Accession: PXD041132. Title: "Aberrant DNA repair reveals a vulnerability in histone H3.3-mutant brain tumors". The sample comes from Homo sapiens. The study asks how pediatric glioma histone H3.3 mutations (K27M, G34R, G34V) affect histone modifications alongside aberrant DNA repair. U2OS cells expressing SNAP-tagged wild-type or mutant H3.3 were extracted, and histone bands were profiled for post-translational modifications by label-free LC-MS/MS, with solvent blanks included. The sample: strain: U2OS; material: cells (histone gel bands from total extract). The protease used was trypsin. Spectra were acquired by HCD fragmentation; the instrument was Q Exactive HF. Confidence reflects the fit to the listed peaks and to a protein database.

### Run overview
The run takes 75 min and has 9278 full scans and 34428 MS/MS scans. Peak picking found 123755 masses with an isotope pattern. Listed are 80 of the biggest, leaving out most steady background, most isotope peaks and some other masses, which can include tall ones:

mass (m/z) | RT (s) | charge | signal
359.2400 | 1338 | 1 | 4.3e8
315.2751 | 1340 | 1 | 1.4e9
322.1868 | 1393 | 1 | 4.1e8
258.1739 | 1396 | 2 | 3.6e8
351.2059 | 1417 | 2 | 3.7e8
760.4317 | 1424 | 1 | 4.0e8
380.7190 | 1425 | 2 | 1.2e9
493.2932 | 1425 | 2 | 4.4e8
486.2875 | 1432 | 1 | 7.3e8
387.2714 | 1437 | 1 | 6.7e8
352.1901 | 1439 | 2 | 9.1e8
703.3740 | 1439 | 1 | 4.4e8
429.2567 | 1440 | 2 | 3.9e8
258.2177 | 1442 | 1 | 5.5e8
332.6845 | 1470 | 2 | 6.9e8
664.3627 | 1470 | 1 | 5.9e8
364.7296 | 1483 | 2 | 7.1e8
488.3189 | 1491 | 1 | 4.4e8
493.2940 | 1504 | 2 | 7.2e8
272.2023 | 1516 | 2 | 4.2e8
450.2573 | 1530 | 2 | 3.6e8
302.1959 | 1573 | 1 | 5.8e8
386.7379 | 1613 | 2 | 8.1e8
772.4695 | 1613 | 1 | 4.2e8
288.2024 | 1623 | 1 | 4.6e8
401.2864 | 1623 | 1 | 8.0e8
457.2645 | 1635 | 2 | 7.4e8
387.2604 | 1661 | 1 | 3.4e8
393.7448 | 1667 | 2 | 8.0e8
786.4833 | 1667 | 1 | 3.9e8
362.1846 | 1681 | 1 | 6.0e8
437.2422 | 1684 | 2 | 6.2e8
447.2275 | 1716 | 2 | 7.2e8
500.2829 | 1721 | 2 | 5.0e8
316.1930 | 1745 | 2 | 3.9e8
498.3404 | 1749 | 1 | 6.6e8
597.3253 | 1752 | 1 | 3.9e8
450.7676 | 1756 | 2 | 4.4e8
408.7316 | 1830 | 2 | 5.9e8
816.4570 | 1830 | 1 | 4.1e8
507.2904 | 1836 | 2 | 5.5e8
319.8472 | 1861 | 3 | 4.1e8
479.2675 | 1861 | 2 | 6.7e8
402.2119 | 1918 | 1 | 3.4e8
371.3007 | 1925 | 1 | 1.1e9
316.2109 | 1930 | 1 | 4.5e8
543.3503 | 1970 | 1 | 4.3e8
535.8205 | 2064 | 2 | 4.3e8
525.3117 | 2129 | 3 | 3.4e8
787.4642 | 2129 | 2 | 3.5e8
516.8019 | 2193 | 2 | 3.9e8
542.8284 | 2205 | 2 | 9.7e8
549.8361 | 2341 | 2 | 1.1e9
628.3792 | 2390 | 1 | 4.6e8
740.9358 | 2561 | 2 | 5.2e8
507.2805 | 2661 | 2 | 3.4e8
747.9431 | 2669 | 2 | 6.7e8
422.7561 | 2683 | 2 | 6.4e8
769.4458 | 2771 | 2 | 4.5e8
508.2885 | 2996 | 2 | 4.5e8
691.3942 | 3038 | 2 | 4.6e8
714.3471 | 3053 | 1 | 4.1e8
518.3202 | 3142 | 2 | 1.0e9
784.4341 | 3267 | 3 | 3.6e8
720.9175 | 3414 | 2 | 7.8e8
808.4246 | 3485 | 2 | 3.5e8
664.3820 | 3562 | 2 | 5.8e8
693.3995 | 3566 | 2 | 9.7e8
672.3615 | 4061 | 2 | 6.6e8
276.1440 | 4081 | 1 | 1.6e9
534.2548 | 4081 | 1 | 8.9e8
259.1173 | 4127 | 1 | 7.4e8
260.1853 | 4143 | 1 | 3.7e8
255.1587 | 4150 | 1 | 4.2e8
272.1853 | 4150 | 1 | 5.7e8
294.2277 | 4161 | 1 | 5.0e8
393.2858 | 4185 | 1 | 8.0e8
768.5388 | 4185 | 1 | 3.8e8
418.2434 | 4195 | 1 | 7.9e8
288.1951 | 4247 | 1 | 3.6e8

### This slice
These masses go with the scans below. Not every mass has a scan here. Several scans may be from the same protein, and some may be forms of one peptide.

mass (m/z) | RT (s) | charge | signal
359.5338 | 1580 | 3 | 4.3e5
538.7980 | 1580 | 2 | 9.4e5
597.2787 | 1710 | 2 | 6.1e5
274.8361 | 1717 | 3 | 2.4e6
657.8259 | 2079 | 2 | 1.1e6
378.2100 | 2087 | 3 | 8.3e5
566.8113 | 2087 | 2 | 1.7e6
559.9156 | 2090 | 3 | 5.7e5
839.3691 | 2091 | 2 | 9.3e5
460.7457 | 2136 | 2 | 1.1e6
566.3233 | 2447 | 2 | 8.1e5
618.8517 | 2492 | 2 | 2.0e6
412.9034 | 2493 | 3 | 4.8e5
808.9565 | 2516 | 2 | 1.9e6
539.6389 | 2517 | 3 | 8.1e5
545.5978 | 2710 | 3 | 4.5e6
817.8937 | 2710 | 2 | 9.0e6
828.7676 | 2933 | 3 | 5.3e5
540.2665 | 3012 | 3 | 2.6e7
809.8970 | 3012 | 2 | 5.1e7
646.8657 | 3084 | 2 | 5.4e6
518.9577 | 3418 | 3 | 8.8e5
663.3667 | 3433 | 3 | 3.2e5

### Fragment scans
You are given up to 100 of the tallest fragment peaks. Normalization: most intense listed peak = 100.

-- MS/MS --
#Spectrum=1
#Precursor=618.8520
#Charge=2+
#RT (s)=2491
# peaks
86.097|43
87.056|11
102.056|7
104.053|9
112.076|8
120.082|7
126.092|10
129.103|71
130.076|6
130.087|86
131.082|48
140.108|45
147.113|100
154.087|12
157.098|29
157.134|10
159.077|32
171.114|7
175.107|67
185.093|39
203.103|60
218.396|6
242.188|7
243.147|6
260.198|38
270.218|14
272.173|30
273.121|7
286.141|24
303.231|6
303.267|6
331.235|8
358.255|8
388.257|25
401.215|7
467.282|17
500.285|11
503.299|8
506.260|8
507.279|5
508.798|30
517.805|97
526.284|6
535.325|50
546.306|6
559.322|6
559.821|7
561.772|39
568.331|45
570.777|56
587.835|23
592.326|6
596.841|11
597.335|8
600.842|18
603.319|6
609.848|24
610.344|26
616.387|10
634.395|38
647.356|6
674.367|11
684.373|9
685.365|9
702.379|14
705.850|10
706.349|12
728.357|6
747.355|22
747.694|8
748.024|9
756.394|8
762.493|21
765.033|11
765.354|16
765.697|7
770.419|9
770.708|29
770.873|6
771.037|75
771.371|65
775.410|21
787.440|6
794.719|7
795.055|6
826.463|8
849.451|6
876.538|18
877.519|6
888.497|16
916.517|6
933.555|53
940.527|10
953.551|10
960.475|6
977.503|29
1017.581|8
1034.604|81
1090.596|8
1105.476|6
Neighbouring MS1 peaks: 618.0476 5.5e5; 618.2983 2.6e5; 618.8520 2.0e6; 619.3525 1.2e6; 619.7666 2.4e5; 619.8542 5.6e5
Fragment ions: 86.097: imm(L/I); 87.056: imm(N); 120.082: imm(F); 129.103: y1-H2O; 130.087: y1-NH3; 131.082: internal TG-CO; 147.113: y1; 159.077: internal TG; 175.107: a2; 185.093: b2-H2O; 203.103: b2; 242.188: y2-H2O; 243.147: internal NK; 260.198: y2; 273.121: internal TGN; 286.141: b3-H2O; 331.235: y3; 388.257: y4; 401.215: internal TGNK; 467.282: y9++; 508.798: y10-H2O++; 517.805: y10++; 535.325: y5; 559.322: y11-H2O++; 559.821: y11-NH3++; 568.331: y11++; 603.319: b6; 609.848: precursor-H2O++; 610.344: precursor-NH3++; 634.395: y6; 684.373: b7-H2O; 702.379: b7; 762.493: y7; 849.451: b8; 876.538: y8; 933.555: y9; 960.475: b10-NH3; 977.503: b10; 1017.581: y10-NH3; 1034.604: y10; 1090.596: b11
Proposed sequence: TTTGNKVFGALK - secure, 99%

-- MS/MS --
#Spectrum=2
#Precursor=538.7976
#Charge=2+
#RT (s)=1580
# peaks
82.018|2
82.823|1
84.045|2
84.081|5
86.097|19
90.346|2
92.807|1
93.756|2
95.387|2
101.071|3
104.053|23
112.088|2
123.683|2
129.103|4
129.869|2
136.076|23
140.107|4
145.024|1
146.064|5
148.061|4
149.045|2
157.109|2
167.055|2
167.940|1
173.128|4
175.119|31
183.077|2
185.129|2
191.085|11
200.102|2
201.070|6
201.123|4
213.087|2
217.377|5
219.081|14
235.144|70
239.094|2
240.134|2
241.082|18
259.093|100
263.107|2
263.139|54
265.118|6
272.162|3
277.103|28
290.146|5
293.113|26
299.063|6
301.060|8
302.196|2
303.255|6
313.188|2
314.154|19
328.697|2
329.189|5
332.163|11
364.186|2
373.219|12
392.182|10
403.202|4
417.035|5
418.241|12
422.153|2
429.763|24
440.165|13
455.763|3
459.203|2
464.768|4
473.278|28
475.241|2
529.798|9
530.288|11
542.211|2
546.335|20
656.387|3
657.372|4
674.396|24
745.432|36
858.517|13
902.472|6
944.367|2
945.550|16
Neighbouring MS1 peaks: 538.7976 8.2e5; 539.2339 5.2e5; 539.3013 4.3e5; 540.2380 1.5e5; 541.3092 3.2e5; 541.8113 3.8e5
Fragment ions: 84.045: imm(Q-NH3); 84.081: imm(K-NH3); 86.097: imm(L/I); 101.071: imm(Q); 104.053: imm(M); 112.088: imm(R-NH3); 157.109: y1-H2O; 173.128: internal SL-CO; 175.119: y1; 185.129: internal LA; 191.085: a2; 200.102: internal AQ; 201.070: b2-H2O; 201.123: internal SL; 219.081: b2; 272.162: internal SLA; 290.146: y2; 313.188: internal LAQ; 314.154: b3-H2O; 328.697: y5-H2O++; 329.189: y5-NH3++; 332.163: b3; 373.219: y6++; 403.202: b4; 418.241: y3; 429.763: y7++; 464.768: y8-NH3++; 473.278: y8++; 529.798: precursor-H2O++; 530.288: precursor-NH3++; 546.335: y4; 656.387: y5-H2O; 657.372: y5-NH3; 674.396: y5; 745.432: y6; 858.517: y7; 902.472: b8; 945.550: y8
Proposed sequence: MSLAQKKDR - secure, 99%

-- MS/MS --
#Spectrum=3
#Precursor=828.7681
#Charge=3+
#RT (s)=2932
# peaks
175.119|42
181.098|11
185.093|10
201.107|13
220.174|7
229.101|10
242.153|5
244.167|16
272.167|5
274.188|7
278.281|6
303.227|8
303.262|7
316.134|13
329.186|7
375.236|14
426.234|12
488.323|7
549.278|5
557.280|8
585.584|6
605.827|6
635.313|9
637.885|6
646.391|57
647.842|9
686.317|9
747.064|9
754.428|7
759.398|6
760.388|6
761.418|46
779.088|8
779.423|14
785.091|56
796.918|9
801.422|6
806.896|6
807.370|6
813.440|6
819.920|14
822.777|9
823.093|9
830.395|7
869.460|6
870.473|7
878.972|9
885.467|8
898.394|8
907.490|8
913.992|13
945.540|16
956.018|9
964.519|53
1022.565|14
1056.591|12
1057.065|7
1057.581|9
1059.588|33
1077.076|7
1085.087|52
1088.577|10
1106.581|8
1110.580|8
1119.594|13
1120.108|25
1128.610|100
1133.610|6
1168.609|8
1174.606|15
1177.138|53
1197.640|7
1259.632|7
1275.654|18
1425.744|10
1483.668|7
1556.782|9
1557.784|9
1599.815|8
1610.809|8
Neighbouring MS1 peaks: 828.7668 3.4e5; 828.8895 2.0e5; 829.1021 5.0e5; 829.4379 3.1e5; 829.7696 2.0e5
Fragment ions: 175.119: y1; 185.093: internal PS; 201.107: a2; 229.101: b2; 242.153: internal GK[Propionyl]; 274.188: y2; 316.134: b3; 329.186: internal SGK[Propionyl]; 375.236: y3; 426.234: internal PSGK[Propionyl]; 488.323: y4; 557.280: b5; 646.391: y6; 761.418: y7; 785.091: y21+++; 822.777: precursor-H2O+++; 823.093: precursor-NH3+++; 869.460: y15-H2O++; 885.467: b8; 913.992: y16++; 945.540: y8; 964.519: y17++; 1056.591: y18++; 1059.588: y9; 1085.087: y19++; 1119.594: y20-H2O++; 1128.610: y20++; 1168.609: y21-NH3++; 1174.606: y10; 1177.138: y21++; 1275.654: y11
Proposed sequence: MPSGK[Propionyl]TARPNITDNK[Propionyl]DGTITVR - probable, 90%

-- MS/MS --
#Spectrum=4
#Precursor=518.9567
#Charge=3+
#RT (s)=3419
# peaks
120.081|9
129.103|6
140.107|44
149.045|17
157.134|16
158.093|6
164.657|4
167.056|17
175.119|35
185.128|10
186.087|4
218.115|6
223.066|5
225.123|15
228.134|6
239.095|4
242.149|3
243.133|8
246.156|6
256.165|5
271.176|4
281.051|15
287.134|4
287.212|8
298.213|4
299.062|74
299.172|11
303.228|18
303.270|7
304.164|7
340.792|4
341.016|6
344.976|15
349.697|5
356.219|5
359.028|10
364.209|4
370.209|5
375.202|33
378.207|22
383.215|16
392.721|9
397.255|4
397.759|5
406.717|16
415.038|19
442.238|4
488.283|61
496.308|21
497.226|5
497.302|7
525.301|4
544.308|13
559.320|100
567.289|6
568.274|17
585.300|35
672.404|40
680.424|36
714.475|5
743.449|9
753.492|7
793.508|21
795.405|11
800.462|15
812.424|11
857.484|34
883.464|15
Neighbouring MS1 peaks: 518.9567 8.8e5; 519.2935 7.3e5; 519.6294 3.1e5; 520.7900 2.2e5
Fragment ions: 157.134: internal AL-CO; 158.093: y1-NH3; 175.119: y1; 185.128: internal AL; 186.087: internal GGA; 228.134: internal LGG; 242.149: internal K[Propionyl]G; 256.165: internal AAL; 271.176: a2; 287.134: y2-NH3; 298.213: internal LAL; 299.172: b2; 304.164: y2; 349.697: b7++; 375.202: y3; 378.207: b8++; 406.717: b9++; 442.238: b10++; 488.283: y4; 559.320: y5; 567.289: b6-H2O; 568.274: b6-NH3; 585.300: b6; 672.404: y6; 795.405: b9-NH3; 800.462: y8; 812.424: b9; 857.484: y9; 883.464: b10
Proposed sequence: NK[Propionyl]GSAALGGALALAER - uncertain, 45%; or something else - uncertain, 55%

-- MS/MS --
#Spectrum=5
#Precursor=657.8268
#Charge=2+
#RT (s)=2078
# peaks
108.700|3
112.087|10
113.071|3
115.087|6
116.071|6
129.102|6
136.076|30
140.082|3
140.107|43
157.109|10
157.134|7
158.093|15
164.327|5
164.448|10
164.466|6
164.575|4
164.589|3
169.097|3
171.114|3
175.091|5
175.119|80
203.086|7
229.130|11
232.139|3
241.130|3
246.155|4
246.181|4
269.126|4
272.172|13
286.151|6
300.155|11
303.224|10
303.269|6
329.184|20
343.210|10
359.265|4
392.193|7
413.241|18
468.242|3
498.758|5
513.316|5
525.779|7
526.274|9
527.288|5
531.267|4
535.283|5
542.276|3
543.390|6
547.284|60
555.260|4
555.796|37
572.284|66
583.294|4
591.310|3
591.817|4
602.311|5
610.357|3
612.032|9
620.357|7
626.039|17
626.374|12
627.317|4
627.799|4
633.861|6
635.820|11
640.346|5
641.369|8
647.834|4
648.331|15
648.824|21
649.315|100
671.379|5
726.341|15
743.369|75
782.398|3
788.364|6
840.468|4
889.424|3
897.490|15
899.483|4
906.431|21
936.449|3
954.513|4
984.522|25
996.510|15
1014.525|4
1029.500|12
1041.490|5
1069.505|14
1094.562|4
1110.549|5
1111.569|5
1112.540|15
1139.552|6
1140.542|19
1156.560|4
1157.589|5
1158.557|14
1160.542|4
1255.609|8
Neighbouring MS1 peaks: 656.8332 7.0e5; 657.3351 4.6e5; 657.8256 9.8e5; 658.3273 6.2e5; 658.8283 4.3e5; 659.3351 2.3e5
Fragment ions: 112.087: imm(R-NH3); 136.076: imm(Y); 157.109: y1-H2O; 158.093: y1-NH3; 175.119: y1; 229.130: y2-NH3; 246.155: y2; 269.126: b2-NH3; 286.151: b2; 392.193: y3-NH3; 527.288: b4; 555.260: y4-NH3; 572.284: y4; 648.824: precursor-H2O++; 649.315: precursor-NH3++; 726.341: b6-NH3; 743.369: b6; 788.364: y6; 906.431: b7; 1029.500: y8; 1069.505: b8; 1112.540: a9; 1140.542: b9; 1158.557: y9
Proposed sequence: REGK[Propionyl]TDYYAR - probable, 90%

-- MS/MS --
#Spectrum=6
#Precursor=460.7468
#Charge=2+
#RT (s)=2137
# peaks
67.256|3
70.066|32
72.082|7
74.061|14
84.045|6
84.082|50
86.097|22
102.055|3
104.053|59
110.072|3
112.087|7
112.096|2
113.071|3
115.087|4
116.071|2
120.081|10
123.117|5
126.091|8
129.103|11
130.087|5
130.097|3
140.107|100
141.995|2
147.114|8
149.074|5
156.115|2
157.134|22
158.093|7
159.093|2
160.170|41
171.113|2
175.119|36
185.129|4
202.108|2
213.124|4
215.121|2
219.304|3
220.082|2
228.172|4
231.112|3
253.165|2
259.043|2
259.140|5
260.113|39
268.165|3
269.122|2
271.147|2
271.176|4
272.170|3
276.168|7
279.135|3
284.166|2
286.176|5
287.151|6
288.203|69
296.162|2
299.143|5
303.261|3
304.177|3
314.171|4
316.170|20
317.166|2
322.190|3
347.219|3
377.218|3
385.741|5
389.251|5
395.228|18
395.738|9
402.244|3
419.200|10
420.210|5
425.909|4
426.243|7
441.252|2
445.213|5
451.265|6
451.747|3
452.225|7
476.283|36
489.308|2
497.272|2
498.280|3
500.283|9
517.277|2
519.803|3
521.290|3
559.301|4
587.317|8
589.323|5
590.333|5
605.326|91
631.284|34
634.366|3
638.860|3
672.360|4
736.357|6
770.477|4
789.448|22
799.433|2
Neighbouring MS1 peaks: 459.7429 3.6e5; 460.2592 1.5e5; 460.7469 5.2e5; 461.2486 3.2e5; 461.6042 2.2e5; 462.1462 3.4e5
Fragment ions: 74.061: imm(T); 84.045: imm(E-H2O); 86.097: imm(L/I); 102.055: imm(E); 104.053: imm(M); 112.087: imm(R-NH3); 158.093: y1-NH3; 175.119: y1; 259.140: y2-NH3; 276.168: y2; 299.143: b2-NH3; 316.170: b2; 389.251: y3; 395.228: y6++; 445.213: b3; 451.747: precursor-H2O++; 476.283: y4; 587.317: y5-H2O; 605.326: y5; 789.448: y6
Proposed sequence: MK[Propionyl]ESITR - probable, 90%

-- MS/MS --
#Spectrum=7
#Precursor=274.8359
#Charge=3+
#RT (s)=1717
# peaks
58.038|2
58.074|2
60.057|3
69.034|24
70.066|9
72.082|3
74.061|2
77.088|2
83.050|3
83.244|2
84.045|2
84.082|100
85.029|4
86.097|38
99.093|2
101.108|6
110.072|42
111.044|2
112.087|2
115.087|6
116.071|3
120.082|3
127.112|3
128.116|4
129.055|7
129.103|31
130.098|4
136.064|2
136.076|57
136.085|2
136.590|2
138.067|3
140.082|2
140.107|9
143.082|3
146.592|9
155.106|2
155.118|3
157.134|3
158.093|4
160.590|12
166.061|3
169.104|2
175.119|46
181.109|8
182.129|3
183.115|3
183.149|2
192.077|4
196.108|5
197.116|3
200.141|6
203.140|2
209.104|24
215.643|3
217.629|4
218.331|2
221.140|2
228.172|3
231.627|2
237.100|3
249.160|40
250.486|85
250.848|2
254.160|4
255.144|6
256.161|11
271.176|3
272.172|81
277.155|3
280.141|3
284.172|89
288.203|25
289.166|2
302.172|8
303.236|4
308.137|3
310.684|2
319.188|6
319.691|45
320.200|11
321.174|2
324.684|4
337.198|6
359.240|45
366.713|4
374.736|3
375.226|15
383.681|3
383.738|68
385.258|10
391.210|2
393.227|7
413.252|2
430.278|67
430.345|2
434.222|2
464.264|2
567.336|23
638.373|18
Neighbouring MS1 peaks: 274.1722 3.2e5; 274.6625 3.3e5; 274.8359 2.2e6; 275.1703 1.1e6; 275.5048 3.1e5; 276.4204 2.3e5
Fragment ions: 86.097: imm(L/I); 110.072: imm(H); 112.087: imm(R-NH3); 157.134: a1; 158.093: y1-NH3; 175.119: y1; 197.116: b3++; 215.643: y4++; 228.172: a2; 271.176: y2-NH3; 280.141: internal AHA; 284.172: y5++; 288.203: y2; 319.691: y6++; 359.240: y3; 393.227: b3; 413.252: y4-NH3; 430.278: y4; 464.264: b4; 567.336: y5; 638.373: y6
Proposed sequence: K[Propionyl]AHAAIR - favoured, 80%; or [Propionyl]-KAHAAIR - outside chance, 5%
The peaks do not settle the modification site.

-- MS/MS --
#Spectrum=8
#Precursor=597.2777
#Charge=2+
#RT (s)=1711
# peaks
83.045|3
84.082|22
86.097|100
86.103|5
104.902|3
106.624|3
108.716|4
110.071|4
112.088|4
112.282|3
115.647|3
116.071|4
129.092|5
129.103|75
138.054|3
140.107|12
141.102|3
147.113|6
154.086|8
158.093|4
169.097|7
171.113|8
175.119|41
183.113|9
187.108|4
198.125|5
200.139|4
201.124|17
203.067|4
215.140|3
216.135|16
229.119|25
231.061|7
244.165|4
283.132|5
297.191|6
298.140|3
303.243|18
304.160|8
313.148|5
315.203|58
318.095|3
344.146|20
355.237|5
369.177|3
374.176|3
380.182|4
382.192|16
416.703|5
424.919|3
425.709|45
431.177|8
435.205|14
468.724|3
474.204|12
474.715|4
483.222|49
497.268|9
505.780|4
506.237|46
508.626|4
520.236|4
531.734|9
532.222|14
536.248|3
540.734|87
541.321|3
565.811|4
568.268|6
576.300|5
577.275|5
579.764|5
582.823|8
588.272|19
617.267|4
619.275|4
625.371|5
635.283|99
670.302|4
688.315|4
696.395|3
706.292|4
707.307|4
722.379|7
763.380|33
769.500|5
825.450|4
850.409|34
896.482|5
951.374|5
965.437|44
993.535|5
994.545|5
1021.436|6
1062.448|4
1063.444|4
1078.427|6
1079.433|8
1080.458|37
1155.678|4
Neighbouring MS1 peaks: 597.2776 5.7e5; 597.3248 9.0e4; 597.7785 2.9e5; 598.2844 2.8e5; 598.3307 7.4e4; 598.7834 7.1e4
Fragment ions: 84.082: imm(K-NH3); 86.097: imm(L/I); 112.088: imm(R-NH3); 158.093: y1-NH3; 175.119: y1; 198.125: internal SK-H2O; 201.124: a2; 203.067: internal DS; 216.135: internal SK; 229.119: b2; 231.061: internal DD; 304.160: y2; 318.095: internal DDS; 344.146: b3; 380.182: b7++; 382.192: y6++; 416.703: y7-H2O++; 425.709: y7++; 431.177: b4; 435.205: y3; 483.222: y8++; 506.237: y4; 531.734: y9-H2O++; 532.222: y9-NH3++; 540.734: y9++; 588.272: precursor-H2O++; 617.267: y5-H2O; 635.283: y5; 670.302: b6-H2O; 688.315: b6; 763.380: y6; 850.409: y7; 965.437: y8; 1062.448: y9-H2O; 1063.444: y9-NH3; 1080.458: y9
Proposed sequence: IDDSKEAMER - secure, 99%

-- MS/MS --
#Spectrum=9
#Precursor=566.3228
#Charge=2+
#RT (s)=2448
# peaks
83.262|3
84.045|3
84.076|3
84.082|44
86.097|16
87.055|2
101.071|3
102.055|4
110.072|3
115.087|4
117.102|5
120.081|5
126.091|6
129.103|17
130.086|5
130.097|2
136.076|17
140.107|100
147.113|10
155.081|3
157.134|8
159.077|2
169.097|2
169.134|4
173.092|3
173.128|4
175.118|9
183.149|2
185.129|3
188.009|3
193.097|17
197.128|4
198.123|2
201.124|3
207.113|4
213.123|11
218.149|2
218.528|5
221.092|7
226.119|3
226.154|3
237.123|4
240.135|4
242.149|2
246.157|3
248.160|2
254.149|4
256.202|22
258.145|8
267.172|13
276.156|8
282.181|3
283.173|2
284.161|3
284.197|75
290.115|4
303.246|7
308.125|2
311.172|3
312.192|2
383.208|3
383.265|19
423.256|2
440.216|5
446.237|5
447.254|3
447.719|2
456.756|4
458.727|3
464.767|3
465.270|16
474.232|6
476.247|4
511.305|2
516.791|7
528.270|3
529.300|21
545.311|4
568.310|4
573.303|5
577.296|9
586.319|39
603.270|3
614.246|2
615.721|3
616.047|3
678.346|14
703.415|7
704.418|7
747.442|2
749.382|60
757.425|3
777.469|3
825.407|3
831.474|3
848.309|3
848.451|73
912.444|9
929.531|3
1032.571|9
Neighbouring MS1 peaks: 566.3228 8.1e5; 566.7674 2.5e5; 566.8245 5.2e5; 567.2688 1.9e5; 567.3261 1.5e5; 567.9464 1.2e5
Fragment ions: 84.045: imm(E-H2O); 84.082: imm(K-NH3); 102.055: imm(E); 129.103: y1-H2O; 130.086: y1-NH3; 136.076: imm(Y); 147.113: y1; 155.081: internal GP; 193.097: internal YG-CO; 221.092: internal YG; 254.149: internal PGV; 256.202: a2; 258.145: y2-H2O; 267.172: b2-NH3; 276.156: y2; 284.197: b2; 311.172: internal GPGV; 383.265: b3; 516.791: y9++; 529.300: y5; 568.310: y6-H2O; 586.319: y6; 749.382: y7; 757.425: b7; 848.451: y8; 1032.571: y9
Proposed sequence: VK[Propionyl]VYGPGVEK - probable, 90%

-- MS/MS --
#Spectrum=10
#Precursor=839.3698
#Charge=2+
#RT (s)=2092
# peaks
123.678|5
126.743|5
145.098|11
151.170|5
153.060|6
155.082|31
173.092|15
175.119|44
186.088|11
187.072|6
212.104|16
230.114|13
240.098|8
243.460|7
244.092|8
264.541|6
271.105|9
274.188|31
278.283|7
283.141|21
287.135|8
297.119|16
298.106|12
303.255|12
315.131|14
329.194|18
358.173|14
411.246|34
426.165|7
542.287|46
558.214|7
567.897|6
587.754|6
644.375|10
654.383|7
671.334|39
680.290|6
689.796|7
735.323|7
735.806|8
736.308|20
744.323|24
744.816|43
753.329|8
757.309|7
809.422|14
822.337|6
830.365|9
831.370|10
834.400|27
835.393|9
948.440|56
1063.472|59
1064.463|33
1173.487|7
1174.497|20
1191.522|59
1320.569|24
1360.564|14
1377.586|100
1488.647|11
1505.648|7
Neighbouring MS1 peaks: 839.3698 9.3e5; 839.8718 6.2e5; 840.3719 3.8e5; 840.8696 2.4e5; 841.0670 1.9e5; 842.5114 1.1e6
Fragment ions: 145.098: a2; 155.082: b2-H2O; 173.092: b2; 175.119: y1; 186.088: internal QG; 187.072: internal GE; 212.104: internal TQ-H2O; 230.114: internal TQ; 244.092: internal QD; 274.188: y2; 283.141: b3-H2O; 287.135: internal TQG; 297.119: internal QGE-H2O; 315.131: internal QGE; 358.173: b4; 411.246: y3; 542.287: y4; 587.754: y9-NH3++; 671.334: y5; 680.290: y11-H2O++; 744.323: y12-H2O++; 744.816: y12-NH3++; 753.329: y12++; 830.365: precursor-H2O++; 834.400: y6; 948.440: y7; 1063.472: y8; 1174.497: y9-NH3; 1191.522: y9; 1320.569: y10; 1360.564: y11-NH3; 1377.586: y11; 1505.648: y12
Proposed sequence: ATQGEQDNYEMHVR - secure, 99%

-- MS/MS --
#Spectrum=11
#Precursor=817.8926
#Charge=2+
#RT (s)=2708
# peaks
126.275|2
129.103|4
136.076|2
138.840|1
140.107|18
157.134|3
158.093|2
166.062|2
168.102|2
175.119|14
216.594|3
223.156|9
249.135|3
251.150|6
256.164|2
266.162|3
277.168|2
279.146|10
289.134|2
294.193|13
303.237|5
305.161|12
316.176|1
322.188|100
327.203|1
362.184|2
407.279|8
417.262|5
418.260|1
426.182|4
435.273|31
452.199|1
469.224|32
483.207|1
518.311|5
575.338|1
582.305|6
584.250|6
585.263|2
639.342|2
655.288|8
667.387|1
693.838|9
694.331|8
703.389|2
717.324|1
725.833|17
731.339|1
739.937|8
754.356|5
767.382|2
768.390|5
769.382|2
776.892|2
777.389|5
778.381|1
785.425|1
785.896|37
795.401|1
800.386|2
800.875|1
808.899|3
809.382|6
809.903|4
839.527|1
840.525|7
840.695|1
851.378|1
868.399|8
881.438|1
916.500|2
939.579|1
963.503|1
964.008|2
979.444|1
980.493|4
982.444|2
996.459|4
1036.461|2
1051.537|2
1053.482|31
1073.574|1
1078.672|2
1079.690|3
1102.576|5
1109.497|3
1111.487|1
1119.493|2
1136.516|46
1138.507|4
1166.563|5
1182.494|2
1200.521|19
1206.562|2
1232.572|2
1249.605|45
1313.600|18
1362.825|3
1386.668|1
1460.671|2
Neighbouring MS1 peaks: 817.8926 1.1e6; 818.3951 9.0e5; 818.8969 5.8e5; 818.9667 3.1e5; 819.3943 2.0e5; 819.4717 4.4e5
Fragment ions: 136.076: imm(Y); 157.134: a1; 158.093: y1-NH3; 175.119: y1; 223.156: internal HI-CO; 251.150: internal HI; 289.134: y2-NH3; 294.193: a2; 305.161: b2-NH3; 322.188: b2; 407.279: a3; 417.262: b3-H2O; 435.273: b3; 452.199: y3-NH3; 469.224: y3; 518.311: b4-CH4SO; 582.305: b4; 584.250: y4; 655.288: y5; 693.838: y12-CH4SO++; 703.389: b6-CH4SO; 717.324: y12-NH3++; 725.833: y12++; 754.356: y6; 767.382: b6; 785.896: precursor-CH4SO++; 809.382: precursor-NH3++; 851.378: y7-NH3; 868.399: y7; 881.438: b7; 916.500: b8-CH4SO; 980.493: b8; 996.459: y8; 1036.461: y9-NH3; 1051.537: b9; 1053.482: y9; 1136.516: y10-CH4SO; 1166.563: b10; 1182.494: y10-H2O; 1200.521: y10; 1249.605: y11-CH4SO; 1313.600: y11; 1386.668: y12-CH4SO; 1460.671: b12
Proposed sequence: K[Propionyl]HIM[Oxidation]GQNVADYMR - probable, 90%

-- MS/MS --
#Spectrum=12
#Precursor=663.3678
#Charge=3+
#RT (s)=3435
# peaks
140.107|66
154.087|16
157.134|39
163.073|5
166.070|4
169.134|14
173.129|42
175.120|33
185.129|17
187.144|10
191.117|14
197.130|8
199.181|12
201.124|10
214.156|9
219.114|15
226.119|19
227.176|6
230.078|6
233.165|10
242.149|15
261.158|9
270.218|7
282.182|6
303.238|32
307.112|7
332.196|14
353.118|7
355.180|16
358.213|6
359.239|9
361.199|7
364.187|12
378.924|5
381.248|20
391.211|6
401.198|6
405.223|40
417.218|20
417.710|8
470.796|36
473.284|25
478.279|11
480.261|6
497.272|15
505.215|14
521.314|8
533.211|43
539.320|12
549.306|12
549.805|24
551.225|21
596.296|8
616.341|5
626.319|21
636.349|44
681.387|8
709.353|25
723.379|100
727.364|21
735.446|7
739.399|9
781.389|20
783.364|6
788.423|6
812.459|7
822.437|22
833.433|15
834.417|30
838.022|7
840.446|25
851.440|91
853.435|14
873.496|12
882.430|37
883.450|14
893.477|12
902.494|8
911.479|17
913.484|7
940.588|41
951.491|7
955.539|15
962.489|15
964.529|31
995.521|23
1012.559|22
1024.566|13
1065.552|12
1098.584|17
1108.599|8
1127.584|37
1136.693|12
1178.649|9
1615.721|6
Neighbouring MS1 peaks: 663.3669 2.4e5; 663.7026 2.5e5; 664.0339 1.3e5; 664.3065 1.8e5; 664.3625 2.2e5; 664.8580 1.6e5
Fragment ions: 157.134: a2; 175.120: y1; 185.129: b2; 282.182: b3; 332.196: b6-H2O++; 359.239: y2; 417.218: y6-H2O++; 417.710: y6-NH3++; 473.284: y3; 497.272: b5; 626.319: internal PQSK[Propionyl]E; 636.349: y4; 681.387: b6; 723.379: y5; 727.364: internal PQSK[Propionyl]ET; 833.433: y6-H2O; 834.417: y6-NH3; 851.440: y6; 893.477: b8-H2O; 902.494: y14++; 911.479: b8; 964.529: y7; 1024.566: b9; 1178.649: y9
Proposed sequence: ALPQSK[Propionyl]ETLLQSYNK[Propionyl]R - probable, 90%

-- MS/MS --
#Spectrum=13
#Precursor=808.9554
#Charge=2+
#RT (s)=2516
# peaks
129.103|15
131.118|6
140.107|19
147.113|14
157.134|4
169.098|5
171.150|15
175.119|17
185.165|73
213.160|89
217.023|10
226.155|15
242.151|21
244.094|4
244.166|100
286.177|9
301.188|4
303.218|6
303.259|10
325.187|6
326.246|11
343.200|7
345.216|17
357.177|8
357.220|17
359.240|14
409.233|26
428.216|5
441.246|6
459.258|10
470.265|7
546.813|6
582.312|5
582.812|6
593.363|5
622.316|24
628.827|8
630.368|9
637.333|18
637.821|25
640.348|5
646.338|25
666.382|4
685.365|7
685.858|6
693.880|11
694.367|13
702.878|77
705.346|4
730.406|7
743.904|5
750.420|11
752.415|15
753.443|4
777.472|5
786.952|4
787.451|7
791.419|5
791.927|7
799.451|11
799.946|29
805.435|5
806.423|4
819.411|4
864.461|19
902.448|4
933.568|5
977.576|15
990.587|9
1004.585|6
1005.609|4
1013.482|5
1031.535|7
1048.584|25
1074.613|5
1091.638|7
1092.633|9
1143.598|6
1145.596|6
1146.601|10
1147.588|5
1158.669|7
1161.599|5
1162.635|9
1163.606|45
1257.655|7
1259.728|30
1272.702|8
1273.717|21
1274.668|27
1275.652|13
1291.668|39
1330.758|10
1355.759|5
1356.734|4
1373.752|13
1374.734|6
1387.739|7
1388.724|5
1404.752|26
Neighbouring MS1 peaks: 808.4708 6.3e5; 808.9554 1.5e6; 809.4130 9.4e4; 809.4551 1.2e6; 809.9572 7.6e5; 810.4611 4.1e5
Fragment ions: 129.103: y1-H2O; 147.113: y1; 185.165: a2; 213.160: b2; 226.155: y2-H2O; 242.151: internal IQ; 244.094: internal QD; 244.166: y2; 326.246: b3; 345.216: y3; 357.177: internal IQD; 428.216: internal QDK[Propionyl]; 441.246: y4-H2O; 459.258: y4; 582.312: y9++; 582.812: y9++ M+1; 622.316: y5; 637.333: y10-H2O++; 637.821: y10-NH3++; 646.338: y10++; 693.880: y11-H2O++; 694.367: y11-NH3++; 702.878: y11++; 743.904: y12-NH3++; 750.420: y6; 752.415: y12++; 753.443: b6; 799.946: precursor-H2O++; 864.461: y7; 977.576: b8-H2O; 1048.584: y8; 1145.596: y9-H2O; 1158.669: b9; 1163.606: y9; 1272.702: b10; 1291.668: y10; 1356.734: b11-NH3; 1373.752: b11; 1387.739: y11-NH3; 1404.752: y11
Proposed sequence: LVIQDK[Propionyl]NKYNTPK - probable, 90%

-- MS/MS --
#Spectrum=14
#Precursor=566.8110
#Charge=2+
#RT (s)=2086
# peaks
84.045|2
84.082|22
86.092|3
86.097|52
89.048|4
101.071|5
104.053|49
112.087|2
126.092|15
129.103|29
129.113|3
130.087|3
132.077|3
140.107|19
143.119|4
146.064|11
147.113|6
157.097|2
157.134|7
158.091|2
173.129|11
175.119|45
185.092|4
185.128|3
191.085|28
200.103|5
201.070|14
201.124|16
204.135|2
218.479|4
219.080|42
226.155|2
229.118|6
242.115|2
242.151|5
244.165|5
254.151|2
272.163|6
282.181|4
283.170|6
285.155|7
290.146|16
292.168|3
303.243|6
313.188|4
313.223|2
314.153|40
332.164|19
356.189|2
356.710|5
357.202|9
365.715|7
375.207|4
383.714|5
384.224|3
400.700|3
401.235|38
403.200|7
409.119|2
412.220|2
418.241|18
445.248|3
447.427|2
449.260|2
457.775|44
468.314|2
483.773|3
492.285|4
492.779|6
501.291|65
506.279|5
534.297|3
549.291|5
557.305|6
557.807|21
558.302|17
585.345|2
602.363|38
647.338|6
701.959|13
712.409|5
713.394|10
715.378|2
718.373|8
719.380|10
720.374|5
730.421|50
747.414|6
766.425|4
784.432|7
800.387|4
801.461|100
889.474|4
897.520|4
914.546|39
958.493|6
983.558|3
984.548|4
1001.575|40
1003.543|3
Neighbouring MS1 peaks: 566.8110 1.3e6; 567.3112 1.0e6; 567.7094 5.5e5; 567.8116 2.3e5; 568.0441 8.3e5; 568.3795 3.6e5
Against scan 2, this peptide measures about 56.03 Da heavier. The peaks in common include that scan's b2, b3, b4, y1, y2 and y3. Moved by the same mass, divided by the ion's charge: scan 2's y4 to 602.363, y5 to 730.421, y6 to 801.461, y6++ to 401.235, y7 to 914.546.
Fragment ions: 84.045: imm(Q-NH3); 84.082: imm(K-NH3); 86.097: imm(L/I); 101.071: imm(Q); 104.053: imm(M); 112.087: imm(R-NH3); 129.113: imm(R); 157.134: internal LA-CO; 158.091: y1-NH3; 173.129: internal SL-CO; 175.119: y1; 185.128: internal LA; 191.085: a2; 200.103: internal AQ; 201.070: b2-H2O; 201.124: internal SL; 219.080: b2; 254.151: internal SLA-H2O; 272.163: internal SLA; 290.146: y2; 313.188: internal QK[Propionyl]; 313.223: internal K[Propionyl]K; 314.153: b3-H2O; 332.164: b3; 356.710: y5-H2O++; 357.202: y5-NH3++; 365.715: y5++; 375.207: a4; 384.224: internal AQK[Propionyl]; 401.235: y6++; 403.200: b4; 418.241: y3; 449.260: y7-NH3++; 457.775: y7++; 492.285: y8-H2O++; 492.779: y8-NH3++; 501.291: y8++; 557.807: precursor-H2O++; 558.302: precursor-NH3++; 602.363: y4; 712.409: y5-H2O; 713.394: y5-NH3; 715.378: b6; 730.421: y5; 784.432: y6-NH3; 801.461: y6; 897.520: y7-NH3; 914.546: y7; 983.558: y8-H2O; 984.548: y8-NH3; 1001.575: y8
Proposed sequence: MSLAQK[Propionyl]KDR - probable, 90%

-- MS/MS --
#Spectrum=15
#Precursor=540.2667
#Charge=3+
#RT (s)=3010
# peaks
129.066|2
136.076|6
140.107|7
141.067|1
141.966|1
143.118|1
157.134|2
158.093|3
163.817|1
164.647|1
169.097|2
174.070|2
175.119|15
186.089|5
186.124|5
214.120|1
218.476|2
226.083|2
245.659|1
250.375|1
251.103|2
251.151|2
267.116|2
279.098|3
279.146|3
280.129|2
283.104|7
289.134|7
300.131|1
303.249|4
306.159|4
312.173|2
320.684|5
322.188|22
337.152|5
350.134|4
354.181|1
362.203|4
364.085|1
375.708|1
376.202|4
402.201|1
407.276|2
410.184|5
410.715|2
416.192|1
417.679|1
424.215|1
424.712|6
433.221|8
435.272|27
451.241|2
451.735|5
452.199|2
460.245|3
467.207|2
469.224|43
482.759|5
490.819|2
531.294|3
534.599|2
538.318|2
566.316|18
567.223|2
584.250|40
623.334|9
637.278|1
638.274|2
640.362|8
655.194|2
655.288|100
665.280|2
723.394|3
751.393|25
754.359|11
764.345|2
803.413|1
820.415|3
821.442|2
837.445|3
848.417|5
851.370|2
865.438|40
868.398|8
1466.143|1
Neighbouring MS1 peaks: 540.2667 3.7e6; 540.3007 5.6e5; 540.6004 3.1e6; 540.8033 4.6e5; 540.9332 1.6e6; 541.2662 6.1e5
Relative to scan 11, the neutral mass is about 15.99 Da lighter. Recurring here: that scan's b2, b3, y1, y3, y4, y5, y6 and y7. Shifted by that mass: scan 11's b4 to 566.316, b6 to 751.393, b7 to 865.438.
Fragment ions: 136.076: imm(Y); 157.134: a1; 158.093: y1-NH3; 175.119: y1; 186.089: internal GQ; 186.124: internal NV-CO; 214.120: internal NV; 251.103: internal DY-CO; 251.151: internal HI; 279.098: internal DY; 289.134: y2-NH3; 300.131: internal GQN; 306.159: y2; 312.173: b5++; 322.188: b2; 350.134: internal ADY; 376.202: b6++; 407.276: a3; 424.215: b7-H2O++; 424.712: b7-NH3++; 433.221: b7++; 435.272: b3; 452.199: y3-NH3; 469.224: y3; 482.759: b8++; 538.318: a4; 566.316: b4; 567.223: y4-NH3; 584.250: y4; 623.334: b5; 637.278: y5-H2O; 655.288: y5; 723.394: a6; 751.393: b6; 754.359: y6; 837.445: a7; 848.417: b7-NH3; 851.370: y7-NH3; 865.438: b7; 868.398: y7
Proposed sequence: K[Propionyl]HIMGQNVADYMR - probable, 85%; or something else - outside chance, 15%

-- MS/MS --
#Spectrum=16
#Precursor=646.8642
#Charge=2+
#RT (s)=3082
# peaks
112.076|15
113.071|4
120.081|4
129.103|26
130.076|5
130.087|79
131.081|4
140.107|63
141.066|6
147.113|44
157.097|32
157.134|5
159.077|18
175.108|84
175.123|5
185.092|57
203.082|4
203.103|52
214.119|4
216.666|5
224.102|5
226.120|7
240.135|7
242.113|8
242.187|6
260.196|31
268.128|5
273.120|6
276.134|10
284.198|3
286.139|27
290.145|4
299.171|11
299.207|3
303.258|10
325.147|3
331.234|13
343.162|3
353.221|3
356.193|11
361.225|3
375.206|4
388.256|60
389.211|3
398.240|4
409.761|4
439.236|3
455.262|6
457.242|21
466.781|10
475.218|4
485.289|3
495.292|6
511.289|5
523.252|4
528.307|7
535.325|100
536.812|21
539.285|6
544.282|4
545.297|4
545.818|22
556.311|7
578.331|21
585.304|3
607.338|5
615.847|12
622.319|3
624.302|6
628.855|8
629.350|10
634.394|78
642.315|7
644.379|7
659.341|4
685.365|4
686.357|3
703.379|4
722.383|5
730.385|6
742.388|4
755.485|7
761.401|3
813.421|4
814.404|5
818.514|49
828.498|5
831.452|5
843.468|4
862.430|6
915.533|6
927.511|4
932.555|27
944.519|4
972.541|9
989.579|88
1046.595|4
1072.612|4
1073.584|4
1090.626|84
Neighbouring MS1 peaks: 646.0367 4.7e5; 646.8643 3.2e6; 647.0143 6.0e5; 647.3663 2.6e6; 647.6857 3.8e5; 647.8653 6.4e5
Against scan 1, the neutral mass is about 56.02 Da heavier. Shared peaks include scan 1's b2, y1, y2, y3, y4, y5 and y6. Moved by the same mass, divided by the ion's charge: that scan's b6 to 659.341, y7 to 818.514, y8 to 932.555, y9 to 989.579, y9++ to 495.292.
Fragment ions: 120.081: imm(F); 129.103: y1-H2O; 130.087: y1-NH3; 131.081: internal TG-CO; 141.066: internal TG-H2O; 147.113: y1; 159.077: internal TG; 175.108: a2; 185.092: b2-H2O; 203.103: b2; 242.187: y2-H2O; 260.196: y2; 273.120: internal TGN; 276.134: internal FGA; 284.198: internal K[Propionyl]V; 286.139: b3-H2O; 299.171: internal NK[Propionyl]; 331.234: y3; 343.162: b4-H2O; 356.193: internal GNK[Propionyl]; 375.206: internal VFGA; 388.256: y4; 398.240: internal NK[Propionyl]V; 409.761: y7++; 455.262: internal GNK[Propionyl]V; 457.242: internal TGNK[Propionyl]; 466.781: y8++; 475.218: b5; 495.292: y9++; 535.325: y5; 536.812: y10-H2O++; 545.818: y10++; 634.394: y6; 642.315: b6-NH3; 659.341: b6; 818.514: y7; 915.533: y8-NH3; 932.555: y8; 989.579: y9; 1072.612: y10-H2O; 1090.626: y10
Proposed sequence: TTTGNK[Propionyl]VFGALK - probable, 90%

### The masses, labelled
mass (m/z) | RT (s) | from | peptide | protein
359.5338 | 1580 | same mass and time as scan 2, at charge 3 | MSLAQKKDR | RPL5
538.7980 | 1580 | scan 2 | MSLAQKKDR | RPL5
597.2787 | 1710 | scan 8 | IDDSKEAMER | TRA2A
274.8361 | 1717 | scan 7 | K[Propionyl]AHAAIR (site uncertain) | RPL5
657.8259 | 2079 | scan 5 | REGK[Propionyl]TDYYAR | RPL5
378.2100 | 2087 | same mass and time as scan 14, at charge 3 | MSLAQK[Propionyl]KDR | RPL5
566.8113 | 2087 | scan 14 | MSLAQK[Propionyl]KDR | RPL5
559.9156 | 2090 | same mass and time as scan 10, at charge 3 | ATQGEQDNYEMHVR | MED22
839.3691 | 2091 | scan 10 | ATQGEQDNYEMHVR | MED22
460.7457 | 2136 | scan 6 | MK[Propionyl]ESITR | FLNC
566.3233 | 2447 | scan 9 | VK[Propionyl]VYGPGVEK | FLNC
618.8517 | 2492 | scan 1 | TTTGNKVFGALK | RPL5
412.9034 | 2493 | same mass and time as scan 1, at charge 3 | TTTGNKVFGALK | RPL5
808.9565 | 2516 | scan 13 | LVIQDK[Propionyl]NKYNTPK | RPL5
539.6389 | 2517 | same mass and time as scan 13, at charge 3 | LVIQDK[Propionyl]NKYNTPK | RPL5
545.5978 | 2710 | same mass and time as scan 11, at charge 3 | K[Propionyl]HIM[Oxidation]GQNVADYMR | RPL5
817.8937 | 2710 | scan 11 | K[Propionyl]HIM[Oxidation]GQNVADYMR | RPL5
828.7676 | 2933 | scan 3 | MPSGK[Propionyl]TARPNITDNK[Propionyl]DGTITVR | FLNC
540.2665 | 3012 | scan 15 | K[Propionyl]HIMGQNVADYMR | RPL5
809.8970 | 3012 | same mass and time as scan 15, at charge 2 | K[Propionyl]HIMGQNVADYMR | RPL5
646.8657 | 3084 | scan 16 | TTTGNK[Propionyl]VFGALK | RPL5
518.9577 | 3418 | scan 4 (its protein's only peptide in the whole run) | NK[Propionyl]GSAALGGALALAER (only a guess) | MZT2B, if the peptide is right (rests on one peptide)
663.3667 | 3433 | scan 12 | ALPQSK[Propionyl]ETLLQSYNK[Propionyl]R | MED22

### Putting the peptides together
- Scans 1, 2, 5, 7, 11, 13, 14, 15 and 16: 6 peptides of Large ribosomal subunit protein uL18 (RPL5, P46777). These scans cover residues 24-33, 36-48, 153-164, 197-209, 242-248 and 271-279 of its 297 residues.
- Scans 3, 6 and 9: 3 peptides of Filamin-C (FLNC, Q14315). These scans cover residues 767-776, 1804-1825 and 2134-2140 of its 2725 residues.
- Scans 10 and 12: 2 peptides of Mediator of RNA polymerase II transcription subunit 22 (MED22, Q15528). These scans cover residues 6-21 and 51-64 of its 200 residues.